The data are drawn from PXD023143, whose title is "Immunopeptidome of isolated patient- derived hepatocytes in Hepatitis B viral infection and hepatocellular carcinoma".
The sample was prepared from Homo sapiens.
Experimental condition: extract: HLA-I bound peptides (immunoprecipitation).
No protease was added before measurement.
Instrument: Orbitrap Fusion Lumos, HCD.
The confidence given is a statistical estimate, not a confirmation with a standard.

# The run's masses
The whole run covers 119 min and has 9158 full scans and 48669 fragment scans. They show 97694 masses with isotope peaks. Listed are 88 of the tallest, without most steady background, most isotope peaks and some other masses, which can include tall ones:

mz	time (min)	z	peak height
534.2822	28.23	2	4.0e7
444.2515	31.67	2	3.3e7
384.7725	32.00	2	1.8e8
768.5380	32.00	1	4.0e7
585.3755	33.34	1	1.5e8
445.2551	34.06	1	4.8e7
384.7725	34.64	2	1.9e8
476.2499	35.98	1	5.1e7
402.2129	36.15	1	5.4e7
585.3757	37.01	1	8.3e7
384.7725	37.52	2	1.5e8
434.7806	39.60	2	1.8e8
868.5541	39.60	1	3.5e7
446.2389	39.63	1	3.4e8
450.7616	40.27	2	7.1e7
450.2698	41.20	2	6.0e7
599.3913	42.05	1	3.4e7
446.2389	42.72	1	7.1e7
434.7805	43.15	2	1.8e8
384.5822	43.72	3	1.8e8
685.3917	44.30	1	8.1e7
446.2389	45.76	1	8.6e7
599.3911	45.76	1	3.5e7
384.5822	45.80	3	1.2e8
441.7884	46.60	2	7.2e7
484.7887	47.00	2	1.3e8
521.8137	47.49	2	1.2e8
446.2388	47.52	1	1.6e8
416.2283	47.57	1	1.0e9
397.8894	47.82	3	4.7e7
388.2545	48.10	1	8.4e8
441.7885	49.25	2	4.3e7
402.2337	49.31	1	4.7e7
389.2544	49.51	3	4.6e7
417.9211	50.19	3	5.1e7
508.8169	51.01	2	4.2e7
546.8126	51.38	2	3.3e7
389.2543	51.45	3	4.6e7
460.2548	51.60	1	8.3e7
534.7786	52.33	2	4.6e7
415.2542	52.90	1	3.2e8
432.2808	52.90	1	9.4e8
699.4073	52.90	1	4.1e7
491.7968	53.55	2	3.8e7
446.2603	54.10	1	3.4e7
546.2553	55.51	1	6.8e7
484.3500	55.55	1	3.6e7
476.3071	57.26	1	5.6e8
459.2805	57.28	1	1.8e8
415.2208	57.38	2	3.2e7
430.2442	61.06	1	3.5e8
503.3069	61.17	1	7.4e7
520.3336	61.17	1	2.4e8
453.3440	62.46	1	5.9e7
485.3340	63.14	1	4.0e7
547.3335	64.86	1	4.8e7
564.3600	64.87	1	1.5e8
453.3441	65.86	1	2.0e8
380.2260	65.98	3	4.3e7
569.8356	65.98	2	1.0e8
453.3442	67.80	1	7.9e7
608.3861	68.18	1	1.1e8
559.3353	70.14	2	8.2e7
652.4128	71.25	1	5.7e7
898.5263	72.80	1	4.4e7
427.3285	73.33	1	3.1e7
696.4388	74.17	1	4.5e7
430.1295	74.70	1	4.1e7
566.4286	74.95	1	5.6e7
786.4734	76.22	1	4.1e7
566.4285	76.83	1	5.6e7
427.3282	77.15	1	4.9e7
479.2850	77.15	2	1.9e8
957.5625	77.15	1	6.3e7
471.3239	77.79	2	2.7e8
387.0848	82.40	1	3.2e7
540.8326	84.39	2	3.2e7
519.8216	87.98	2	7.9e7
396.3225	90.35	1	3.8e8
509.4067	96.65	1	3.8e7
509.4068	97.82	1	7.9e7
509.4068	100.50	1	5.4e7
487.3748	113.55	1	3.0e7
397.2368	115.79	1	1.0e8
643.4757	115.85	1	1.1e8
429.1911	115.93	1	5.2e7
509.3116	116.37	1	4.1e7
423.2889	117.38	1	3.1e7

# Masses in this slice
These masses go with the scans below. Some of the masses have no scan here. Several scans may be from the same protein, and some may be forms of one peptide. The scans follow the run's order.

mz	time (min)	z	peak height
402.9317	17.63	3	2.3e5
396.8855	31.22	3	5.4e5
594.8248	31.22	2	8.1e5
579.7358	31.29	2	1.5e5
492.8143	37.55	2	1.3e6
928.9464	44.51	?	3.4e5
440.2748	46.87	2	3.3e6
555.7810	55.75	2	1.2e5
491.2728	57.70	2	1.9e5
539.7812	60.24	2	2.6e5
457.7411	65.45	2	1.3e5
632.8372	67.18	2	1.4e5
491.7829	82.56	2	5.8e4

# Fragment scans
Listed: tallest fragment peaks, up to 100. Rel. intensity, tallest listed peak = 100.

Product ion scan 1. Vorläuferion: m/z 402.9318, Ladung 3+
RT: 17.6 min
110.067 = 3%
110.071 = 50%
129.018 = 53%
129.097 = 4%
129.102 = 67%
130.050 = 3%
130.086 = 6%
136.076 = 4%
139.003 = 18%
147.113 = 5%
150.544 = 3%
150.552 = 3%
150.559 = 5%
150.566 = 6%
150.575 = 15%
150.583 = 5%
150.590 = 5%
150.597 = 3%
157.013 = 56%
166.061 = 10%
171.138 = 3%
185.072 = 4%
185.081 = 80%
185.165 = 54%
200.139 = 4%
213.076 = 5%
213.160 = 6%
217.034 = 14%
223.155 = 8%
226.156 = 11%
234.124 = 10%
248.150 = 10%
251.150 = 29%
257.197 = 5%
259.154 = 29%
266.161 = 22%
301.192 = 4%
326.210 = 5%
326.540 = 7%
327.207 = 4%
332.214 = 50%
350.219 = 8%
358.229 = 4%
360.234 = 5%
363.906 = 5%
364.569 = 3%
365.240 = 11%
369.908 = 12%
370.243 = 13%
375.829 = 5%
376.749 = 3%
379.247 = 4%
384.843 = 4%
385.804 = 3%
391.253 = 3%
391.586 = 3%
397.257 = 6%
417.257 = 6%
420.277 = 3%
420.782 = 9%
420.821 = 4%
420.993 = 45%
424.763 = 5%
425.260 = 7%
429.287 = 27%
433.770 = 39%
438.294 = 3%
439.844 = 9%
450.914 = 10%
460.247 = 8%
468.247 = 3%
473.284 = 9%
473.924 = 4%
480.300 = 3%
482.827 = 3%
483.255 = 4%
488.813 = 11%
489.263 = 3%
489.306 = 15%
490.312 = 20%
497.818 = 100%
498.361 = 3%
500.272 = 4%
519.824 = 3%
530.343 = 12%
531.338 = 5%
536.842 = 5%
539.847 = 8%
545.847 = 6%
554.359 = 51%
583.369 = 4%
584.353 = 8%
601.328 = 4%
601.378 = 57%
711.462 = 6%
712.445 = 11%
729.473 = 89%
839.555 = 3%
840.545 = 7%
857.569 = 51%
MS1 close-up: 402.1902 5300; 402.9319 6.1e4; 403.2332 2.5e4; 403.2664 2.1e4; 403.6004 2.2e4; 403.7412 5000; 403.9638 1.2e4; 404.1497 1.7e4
Interpretation: VLHKKALRNK [99%]
Protein: Dexamethasone-induced Ras-related protein 1 (RASD1, Q9Y272)
Annotation:
  147.113 y1+
  417.257 y3+
  530.343 y4+
  601.378 y5+
  301.192 y5++
  729.473 y6+
  365.240 y6++
  857.569 y7+
  429.287 y7++
  497.818 y8++
  332.214 y8+++
  554.359 y9++
  369.908 y9+++
  213.160 b2+
  350.219 b3+
  129.102 y1-H2O+
  130.086 y1-NH3+
  584.353 y5-NH3+
  712.445 y6-NH3+
  840.545 y7-NH3+
  489.306 y8-NH3++
  545.847 y9-NH3++
  185.165 a2+
  397.257 parent-NH3+++
  200.139 internal KA
  223.155 internal LH-CO
  251.150 internal LH
  257.197 internal KK
  266.161 internal HK
  379.247 internal LHK
  110.071 imm. H
  370.243 y9+++ isotope

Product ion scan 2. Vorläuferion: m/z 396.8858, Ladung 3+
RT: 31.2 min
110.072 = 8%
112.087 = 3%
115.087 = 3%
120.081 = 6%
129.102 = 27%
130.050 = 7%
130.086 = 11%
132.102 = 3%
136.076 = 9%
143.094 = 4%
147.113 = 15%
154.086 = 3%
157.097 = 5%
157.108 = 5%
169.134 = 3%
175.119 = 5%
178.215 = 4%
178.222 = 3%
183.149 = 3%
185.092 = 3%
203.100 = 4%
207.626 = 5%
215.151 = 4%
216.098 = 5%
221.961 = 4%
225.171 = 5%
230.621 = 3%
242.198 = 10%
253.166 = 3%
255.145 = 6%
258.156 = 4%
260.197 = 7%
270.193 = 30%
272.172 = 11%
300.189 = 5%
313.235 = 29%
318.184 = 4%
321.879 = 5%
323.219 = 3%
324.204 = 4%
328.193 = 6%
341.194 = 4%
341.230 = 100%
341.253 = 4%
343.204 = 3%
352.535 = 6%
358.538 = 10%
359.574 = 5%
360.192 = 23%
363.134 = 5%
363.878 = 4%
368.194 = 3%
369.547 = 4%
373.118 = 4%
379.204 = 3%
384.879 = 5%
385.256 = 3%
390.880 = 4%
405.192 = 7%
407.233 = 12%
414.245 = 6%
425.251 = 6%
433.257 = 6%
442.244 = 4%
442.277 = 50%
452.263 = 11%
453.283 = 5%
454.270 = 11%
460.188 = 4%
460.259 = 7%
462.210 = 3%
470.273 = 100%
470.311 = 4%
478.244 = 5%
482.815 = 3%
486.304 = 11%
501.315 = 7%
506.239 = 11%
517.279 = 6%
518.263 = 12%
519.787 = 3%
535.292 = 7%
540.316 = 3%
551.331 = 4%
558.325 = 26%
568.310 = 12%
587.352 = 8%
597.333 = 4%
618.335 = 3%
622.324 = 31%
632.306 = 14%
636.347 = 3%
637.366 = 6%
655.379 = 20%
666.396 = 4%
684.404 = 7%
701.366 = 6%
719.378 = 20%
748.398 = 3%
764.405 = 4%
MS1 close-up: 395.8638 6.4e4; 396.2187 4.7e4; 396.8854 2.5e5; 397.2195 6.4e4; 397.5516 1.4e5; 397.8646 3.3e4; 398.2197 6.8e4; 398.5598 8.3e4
Interpretation: RLAEPSQM[Oxidation]LK [99%]
Protein: Catenin beta-1 (CTNNB1, P35222)
Annotation:
  147.113 y1+
  260.197 y2+
  407.233 y3+
  535.292 y4+
  622.324 y5+
  719.378 y6+
  360.192 y6++
  270.193 b2+
  341.230 b3+
  470.273 b4+
  129.102 y1-H2O+
  130.086 y1-NH3+
  517.279 y4-H2O+
  518.263 y4-NH3+
  558.325 y5-CH4SO+
  655.379 y6-CH4SO+
  701.366 y6-H2O+
  328.193 y6-CH4SO++
  253.166 b2-NH3+
  323.219 b3-H2O+
  324.204 b3-NH3+
  452.263 b4-H2O+
  636.347 b6-H2O+
  764.405 b7-H2O+
  242.198 a2+
  313.235 a3+
  442.277 a4+
  390.880 parent-H2O+++
  157.097 internal PS-CO
  185.092 internal PS
  216.098 internal SQ
  363.134 internal SQM[Oxidation]
  460.188 internal PSQM[Oxidation]
  112.087 imm. R-NH3

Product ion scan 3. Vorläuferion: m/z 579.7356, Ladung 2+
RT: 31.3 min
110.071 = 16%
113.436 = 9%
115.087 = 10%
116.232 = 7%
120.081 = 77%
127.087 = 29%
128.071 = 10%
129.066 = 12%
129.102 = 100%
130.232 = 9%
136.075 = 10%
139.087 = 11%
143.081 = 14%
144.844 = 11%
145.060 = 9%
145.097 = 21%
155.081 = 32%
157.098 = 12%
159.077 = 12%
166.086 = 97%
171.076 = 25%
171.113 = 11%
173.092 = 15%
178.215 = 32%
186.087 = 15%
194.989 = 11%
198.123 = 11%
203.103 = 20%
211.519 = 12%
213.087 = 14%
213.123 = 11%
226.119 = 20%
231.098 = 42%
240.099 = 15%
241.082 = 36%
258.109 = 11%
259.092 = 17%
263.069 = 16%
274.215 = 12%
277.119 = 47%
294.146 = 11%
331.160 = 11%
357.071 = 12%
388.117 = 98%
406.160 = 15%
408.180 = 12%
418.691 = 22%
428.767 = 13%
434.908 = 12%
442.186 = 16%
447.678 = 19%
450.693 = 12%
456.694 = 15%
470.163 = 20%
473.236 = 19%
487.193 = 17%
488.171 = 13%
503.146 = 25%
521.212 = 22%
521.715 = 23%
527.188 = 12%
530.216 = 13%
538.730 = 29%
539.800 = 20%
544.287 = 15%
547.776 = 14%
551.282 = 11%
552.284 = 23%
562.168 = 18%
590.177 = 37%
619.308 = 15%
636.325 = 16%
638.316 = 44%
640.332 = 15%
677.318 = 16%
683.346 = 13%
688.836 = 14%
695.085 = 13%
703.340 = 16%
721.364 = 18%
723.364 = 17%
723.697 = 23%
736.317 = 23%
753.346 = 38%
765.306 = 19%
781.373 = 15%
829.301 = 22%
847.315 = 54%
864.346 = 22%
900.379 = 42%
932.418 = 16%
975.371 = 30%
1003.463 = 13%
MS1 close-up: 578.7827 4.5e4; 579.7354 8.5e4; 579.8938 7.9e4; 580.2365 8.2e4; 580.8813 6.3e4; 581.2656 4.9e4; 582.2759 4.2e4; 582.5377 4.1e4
Interpretation: EEM[Oxidation]DSKEQF [99%]
Protein: Polycomb group protein ASXL1 (ASXL1, Q8IXJ9)
Annotation:
  166.086 y1+
  294.146 y2+
  551.282 y4+
  638.316 y5+
  753.346 y6+
  900.379 y7+
  450.693 y7++
  259.092 b2+
  277.119 y2-NH3+
  406.160 y3-NH3+
  736.317 y6-NH3+
  418.691 y7-CH4SO++
  241.082 b2-H2O+
  388.117 b3-H2O+
  503.146 b4-H2O+
  590.177 b5-H2O+
  847.315 b7-H2O+
  975.371 b8-H2O+
  231.098 a2+
  331.160 internal DSK
  473.236 internal SKEQ
  120.081 imm. F

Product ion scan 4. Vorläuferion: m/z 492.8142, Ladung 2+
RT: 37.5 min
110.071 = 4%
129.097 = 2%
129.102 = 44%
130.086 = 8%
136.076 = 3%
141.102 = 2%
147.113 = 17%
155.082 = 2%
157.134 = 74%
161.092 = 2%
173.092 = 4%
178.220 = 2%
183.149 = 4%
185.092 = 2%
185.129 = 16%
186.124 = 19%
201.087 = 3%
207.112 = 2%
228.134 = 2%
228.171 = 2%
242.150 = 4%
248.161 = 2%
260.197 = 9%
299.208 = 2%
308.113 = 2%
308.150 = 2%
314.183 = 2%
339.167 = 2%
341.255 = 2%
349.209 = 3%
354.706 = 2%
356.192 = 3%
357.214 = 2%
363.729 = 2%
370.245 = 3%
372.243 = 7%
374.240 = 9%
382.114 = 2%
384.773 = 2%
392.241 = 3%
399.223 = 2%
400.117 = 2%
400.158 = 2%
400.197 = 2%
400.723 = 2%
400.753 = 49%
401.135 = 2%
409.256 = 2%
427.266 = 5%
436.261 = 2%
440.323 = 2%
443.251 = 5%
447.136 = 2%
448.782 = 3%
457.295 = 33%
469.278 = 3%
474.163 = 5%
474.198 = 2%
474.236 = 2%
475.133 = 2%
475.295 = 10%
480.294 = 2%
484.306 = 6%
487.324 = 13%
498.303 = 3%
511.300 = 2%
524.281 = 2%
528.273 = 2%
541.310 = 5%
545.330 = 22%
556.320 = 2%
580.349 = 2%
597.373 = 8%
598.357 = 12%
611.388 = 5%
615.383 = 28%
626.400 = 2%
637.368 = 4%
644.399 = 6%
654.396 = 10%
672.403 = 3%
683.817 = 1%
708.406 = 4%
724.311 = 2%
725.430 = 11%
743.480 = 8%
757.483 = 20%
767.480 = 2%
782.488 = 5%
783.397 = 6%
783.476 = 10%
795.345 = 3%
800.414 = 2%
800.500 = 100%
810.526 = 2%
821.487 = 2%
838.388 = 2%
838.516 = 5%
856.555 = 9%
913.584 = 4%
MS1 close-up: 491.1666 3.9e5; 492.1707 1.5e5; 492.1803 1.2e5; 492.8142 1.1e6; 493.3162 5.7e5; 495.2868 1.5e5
Interpretation: ALGKQLNLK [99%]
Protein: Apolipoprotein A-I (APOA1, P02647)
Annotation:
  147.113 y1+
  260.197 y2+
  374.240 y3+
  487.324 y4+
  615.383 y5+
  743.480 y6+
  372.243 y6++
  800.500 y7+
  400.753 y7++
  913.584 y8+
  457.295 y8++
  185.129 b2+
  242.150 b3+
  370.245 b4+
  498.303 b5+
  611.388 b6+
  725.430 b7+
  838.516 b8+
  129.102 y1-H2O+
  130.086 y1-NH3+
  357.214 y3-NH3+
  598.357 y5-NH3+
  363.729 y6-NH3++
  783.476 y7-NH3+
  392.241 y7-NH3++
  448.782 y8-NH3++
  480.294 b5-H2O+
  708.406 b7-NH3+
  354.706 b7-NH3++
  821.487 b8-NH3+
  157.134 a2+
  810.526 a8+
  484.306 parent-NH3++
  186.124 internal GK
  228.134 internal LN
  299.208 internal LGK
  314.183 internal GKQ
  356.192 internal QLN
  427.266 internal LGKQ
  469.278 internal QLNL

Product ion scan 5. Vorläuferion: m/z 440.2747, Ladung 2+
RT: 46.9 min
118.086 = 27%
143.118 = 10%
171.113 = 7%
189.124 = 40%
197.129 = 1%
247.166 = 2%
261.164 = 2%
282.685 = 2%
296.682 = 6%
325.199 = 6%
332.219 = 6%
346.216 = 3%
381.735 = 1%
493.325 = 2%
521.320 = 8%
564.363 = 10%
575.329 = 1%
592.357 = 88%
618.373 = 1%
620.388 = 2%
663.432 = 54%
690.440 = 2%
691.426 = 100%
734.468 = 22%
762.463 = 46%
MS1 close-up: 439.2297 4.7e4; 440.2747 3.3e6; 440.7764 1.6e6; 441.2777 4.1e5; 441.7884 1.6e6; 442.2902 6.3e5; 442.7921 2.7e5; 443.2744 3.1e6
Interpretation: APRPVAVAV [75%]; PVRAPAVAV [20%]
More than one peptide fits the precursor and some of the fragments.
Protein: Cyclin-dependent kinase inhibitor 1C (CDKN1C, P49918), if the peptide is right
Annotation (best match):
  118.086 y1+
  189.124 y2+
  325.199 b3+
  521.320 b5+
  261.164 b5++
  592.357 b6+
  296.682 b6++
  691.426 b7+
  346.216 b7++
  762.463 b8+
  381.735 b8++
  171.113 y2-H2O+
  575.329 b6-NH3+
  493.325 a5+
  564.363 a6+
  663.432 a7+
  734.468 a8+
  197.129 internal PV
  620.388 internal PRPVAV

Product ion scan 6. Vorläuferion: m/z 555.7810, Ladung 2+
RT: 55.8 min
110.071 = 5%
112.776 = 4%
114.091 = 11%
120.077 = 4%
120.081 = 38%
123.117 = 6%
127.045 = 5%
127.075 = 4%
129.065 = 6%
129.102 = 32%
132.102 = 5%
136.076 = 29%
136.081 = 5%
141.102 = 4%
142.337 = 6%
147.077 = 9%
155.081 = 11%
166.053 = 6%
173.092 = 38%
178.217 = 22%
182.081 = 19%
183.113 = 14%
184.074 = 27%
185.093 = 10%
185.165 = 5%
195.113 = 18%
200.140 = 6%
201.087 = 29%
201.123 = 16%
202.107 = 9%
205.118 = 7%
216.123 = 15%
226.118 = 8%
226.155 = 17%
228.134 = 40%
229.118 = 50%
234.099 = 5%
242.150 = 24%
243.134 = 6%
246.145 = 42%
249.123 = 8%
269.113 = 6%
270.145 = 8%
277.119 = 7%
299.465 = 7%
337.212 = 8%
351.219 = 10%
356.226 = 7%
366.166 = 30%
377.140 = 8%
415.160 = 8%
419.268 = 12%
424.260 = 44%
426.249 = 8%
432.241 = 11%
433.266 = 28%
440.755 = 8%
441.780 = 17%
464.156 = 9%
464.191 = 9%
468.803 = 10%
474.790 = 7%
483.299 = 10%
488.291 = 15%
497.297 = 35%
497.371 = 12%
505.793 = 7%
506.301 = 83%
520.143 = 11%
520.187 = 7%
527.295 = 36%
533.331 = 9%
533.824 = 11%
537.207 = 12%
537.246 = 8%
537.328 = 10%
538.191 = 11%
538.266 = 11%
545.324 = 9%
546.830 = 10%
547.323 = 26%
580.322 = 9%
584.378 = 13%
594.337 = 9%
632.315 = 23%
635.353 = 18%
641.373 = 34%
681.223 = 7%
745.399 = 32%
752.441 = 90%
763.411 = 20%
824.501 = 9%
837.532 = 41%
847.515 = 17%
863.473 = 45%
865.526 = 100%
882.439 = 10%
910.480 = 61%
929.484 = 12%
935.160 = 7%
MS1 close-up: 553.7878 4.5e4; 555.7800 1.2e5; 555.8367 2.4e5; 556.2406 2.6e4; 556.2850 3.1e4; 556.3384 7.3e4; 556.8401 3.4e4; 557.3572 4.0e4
Interpretation: AEFQRLPSY [95%]
Protein: Receptor-type tyrosine-protein phosphatase C (PTPRC, P08575)
Annotation:
  182.081 y1+
  269.113 y2+
  366.166 y3+
  635.353 y5+
  763.411 y6+
  910.480 y7+
  201.087 b2+
  632.315 b5+
  745.399 b6+
  929.484 b8+
  173.092 a2+
  120.081 imm. F
  136.076 imm. Y

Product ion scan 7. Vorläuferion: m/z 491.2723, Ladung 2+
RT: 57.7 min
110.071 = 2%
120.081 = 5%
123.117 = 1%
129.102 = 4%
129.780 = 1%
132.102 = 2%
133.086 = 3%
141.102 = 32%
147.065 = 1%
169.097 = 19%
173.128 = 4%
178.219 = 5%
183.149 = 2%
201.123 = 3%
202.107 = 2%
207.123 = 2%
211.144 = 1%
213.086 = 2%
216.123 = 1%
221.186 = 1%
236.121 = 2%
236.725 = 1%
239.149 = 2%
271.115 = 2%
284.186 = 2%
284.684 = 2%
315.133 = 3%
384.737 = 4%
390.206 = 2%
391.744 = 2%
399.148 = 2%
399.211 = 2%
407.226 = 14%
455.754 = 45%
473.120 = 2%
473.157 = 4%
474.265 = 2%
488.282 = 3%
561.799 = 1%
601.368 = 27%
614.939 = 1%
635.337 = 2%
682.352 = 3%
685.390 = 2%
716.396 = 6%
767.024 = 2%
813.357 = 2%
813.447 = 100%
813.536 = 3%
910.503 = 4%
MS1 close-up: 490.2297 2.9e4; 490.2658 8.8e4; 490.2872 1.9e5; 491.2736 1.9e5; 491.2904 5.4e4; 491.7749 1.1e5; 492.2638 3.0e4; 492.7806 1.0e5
Interpretation: APPDLRAEL [99%]
Protein: Histamine N-methyltransferase (HNMT, P50135)
Annotation:
  132.102 y1+
  488.282 y4+
  601.368 y5+
  716.396 y6+
  813.447 y7+
  407.226 y7++
  910.503 y8+
  455.754 y8++
  169.097 b2+
  141.102 a2+
  213.086 internal PD
  682.352 internal PDLRAE

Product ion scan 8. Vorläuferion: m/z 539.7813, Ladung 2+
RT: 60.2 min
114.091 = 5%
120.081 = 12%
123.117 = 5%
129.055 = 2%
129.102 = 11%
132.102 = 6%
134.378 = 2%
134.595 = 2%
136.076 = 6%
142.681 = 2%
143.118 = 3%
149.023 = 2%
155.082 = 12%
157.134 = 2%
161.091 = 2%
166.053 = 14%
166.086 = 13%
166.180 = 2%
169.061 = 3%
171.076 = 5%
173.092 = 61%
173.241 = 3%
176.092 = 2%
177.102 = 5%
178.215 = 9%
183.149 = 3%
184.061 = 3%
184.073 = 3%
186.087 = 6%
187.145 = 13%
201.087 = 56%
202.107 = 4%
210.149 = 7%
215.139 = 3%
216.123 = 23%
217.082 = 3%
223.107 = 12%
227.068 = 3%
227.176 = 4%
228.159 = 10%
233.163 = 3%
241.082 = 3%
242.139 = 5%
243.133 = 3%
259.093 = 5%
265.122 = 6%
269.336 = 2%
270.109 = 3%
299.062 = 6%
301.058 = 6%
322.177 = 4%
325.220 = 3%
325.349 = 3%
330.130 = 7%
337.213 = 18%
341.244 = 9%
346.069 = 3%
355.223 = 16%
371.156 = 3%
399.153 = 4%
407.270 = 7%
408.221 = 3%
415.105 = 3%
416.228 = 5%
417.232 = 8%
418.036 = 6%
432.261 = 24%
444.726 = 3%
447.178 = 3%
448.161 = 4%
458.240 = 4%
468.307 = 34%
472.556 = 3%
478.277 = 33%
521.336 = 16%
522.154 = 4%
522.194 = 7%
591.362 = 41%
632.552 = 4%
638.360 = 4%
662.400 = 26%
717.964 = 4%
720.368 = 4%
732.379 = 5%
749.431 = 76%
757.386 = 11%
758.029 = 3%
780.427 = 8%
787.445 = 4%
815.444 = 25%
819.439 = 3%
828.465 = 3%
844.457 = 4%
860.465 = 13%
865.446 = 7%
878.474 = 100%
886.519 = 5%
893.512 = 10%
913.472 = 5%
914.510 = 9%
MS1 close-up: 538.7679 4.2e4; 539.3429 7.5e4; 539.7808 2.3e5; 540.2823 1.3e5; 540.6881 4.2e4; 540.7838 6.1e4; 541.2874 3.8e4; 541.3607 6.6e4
Interpretation: AEESAIRVGF [99%]
Protein: Protein transport protein Sec24C (SEC24C, P53992)
Annotation:
  166.086 y1+
  223.107 y2+
  322.177 y3+
  478.277 y4+
  591.362 y5+
  662.400 y6+
  749.431 y7+
  878.474 y8+
  201.087 b2+
  330.130 b3+
  757.386 b7+
  913.472 b9+
  860.465 y8-H2O+
  399.153 b4-H2O+
  173.092 a2+
  217.082 internal ES
  241.082 internal EE-H2O
  259.093 internal EE
  120.081 imm. F

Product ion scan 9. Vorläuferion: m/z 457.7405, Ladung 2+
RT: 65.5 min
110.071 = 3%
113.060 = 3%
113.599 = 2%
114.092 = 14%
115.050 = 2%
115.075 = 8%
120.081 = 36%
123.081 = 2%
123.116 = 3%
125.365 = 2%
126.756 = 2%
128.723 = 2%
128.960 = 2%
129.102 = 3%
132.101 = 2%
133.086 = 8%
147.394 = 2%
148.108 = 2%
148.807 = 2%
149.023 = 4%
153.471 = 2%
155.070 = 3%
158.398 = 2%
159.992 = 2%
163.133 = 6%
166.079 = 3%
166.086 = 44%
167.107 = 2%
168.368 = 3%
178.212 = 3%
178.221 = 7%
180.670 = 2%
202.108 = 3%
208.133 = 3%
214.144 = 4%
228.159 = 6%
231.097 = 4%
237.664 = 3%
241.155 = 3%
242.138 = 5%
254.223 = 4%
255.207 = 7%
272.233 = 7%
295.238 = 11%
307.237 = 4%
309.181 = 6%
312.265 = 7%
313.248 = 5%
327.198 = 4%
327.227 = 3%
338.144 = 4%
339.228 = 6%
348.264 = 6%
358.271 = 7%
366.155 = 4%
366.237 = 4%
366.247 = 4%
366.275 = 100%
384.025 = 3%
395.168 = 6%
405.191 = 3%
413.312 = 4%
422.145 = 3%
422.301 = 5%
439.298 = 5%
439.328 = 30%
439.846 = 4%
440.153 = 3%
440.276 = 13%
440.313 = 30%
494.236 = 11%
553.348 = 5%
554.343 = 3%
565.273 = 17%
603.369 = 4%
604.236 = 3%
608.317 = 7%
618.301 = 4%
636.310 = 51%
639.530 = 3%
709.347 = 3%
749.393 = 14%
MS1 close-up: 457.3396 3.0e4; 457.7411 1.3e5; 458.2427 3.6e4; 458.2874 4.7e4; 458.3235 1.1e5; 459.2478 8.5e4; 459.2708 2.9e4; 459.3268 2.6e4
Interpretation: AEHGVAALF [99%]
Protein: Acyl-CoA synthetase short-chain family member 3, mitochondrial (ACSS3, Q9H6R3)
Annotation:
  166.086 y1+
  338.144 b3+
  395.168 b4+
  494.236 b5+
  565.273 b6+
  636.310 b7+
  749.393 b8+
  618.301 b7-H2O+
  608.317 a7+
  110.071 imm. H
  120.081 imm. F

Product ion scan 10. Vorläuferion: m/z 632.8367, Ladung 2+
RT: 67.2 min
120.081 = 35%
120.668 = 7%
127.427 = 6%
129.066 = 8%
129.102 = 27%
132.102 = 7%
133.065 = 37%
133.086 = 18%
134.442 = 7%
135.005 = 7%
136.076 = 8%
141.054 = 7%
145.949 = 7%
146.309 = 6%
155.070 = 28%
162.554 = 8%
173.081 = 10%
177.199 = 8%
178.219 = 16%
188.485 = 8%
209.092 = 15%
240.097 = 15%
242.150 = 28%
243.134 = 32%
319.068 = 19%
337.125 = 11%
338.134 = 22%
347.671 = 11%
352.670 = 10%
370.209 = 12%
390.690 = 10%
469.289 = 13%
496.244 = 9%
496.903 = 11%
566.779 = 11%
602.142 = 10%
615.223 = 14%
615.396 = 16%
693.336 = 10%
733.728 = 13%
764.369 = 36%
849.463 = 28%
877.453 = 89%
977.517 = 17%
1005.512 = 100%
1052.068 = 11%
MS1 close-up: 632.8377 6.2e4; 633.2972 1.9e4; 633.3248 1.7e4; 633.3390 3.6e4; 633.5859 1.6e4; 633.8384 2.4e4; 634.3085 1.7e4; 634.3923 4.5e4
Interpretation: [Gln->pyro-Glu]-QPEAQRALQQL [99%]
Protein: Twinfilin-2 (TWF2, Q6IBS0)
Annotation:
  132.102 y1+
  209.092 b2+
  338.134 b3+
  693.336 b6+
  764.369 b7+
  877.453 b8+
  1005.512 b9+
  242.150 y2-H2O+
  243.134 y2-NH3+
  370.209 y3-H2O+
  849.463 a8+
  977.517 a9+
  469.289 internal QRAL

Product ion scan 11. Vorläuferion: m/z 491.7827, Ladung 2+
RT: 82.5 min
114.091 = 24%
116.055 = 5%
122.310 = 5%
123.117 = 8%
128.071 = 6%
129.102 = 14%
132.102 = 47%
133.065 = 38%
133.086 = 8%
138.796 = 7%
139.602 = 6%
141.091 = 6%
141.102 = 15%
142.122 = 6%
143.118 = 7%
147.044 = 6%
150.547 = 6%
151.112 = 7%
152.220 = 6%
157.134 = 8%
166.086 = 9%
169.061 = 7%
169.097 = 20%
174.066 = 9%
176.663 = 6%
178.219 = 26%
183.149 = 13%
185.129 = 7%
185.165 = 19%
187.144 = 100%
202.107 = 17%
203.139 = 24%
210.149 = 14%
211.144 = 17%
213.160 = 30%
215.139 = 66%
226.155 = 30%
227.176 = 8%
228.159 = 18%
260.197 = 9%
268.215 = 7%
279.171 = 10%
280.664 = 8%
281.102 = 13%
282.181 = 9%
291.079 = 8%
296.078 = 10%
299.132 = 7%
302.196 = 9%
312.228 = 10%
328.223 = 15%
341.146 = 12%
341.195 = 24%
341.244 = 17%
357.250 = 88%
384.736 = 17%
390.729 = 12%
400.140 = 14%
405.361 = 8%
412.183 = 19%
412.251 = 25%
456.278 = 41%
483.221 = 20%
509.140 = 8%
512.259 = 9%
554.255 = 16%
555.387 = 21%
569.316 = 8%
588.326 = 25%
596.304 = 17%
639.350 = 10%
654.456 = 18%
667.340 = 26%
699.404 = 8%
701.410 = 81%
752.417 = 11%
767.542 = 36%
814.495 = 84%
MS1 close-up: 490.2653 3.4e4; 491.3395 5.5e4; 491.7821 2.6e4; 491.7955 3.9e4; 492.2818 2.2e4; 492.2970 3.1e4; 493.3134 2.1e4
Interpretation: APNEAALLAL [90%]
Protein: RNA-binding protein 47 (RBM47, A0AV96)
Annotation:
  132.102 y1+
  203.139 y2+
  169.097 b2+
  412.183 b4+
  483.221 b5+
  554.255 b6+
  667.340 b7+
  114.091 y1-H2O+
  185.129 y2-H2O+
  141.102 a2+
  639.350 a7+

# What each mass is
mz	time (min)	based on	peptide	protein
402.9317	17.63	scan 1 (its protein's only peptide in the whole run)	VLHKKALRNK	RASD1 (rests on one peptide)
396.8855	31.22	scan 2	RLAEPSQM[Oxidation]LK	CTNNB1
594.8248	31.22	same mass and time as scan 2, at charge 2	RLAEPSQM[Oxidation]LK	CTNNB1
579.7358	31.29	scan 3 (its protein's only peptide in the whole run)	EEM[Oxidation]DSKEQF	ASXL1 (rests on one peptide)
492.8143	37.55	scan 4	ALGKQLNLK	APOA1
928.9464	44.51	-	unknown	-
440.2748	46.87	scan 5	APRPVAVAV (uncertain)	CDKN1C, if the peptide is right
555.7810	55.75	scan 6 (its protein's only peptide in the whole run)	AEFQRLPSY	PTPRC (rests on one peptide)
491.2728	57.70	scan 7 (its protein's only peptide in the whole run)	APPDLRAEL	HNMT (rests on one peptide)
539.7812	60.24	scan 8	AEESAIRVGF	SEC24C
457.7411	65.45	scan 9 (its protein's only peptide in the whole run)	AEHGVAALF	ACSS3 (rests on one peptide)
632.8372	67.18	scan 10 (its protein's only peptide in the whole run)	[Gln->pyro-Glu]-QPEAQRALQQL	TWF2 (rests on one peptide)
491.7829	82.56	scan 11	APNEAALLAL	RBM47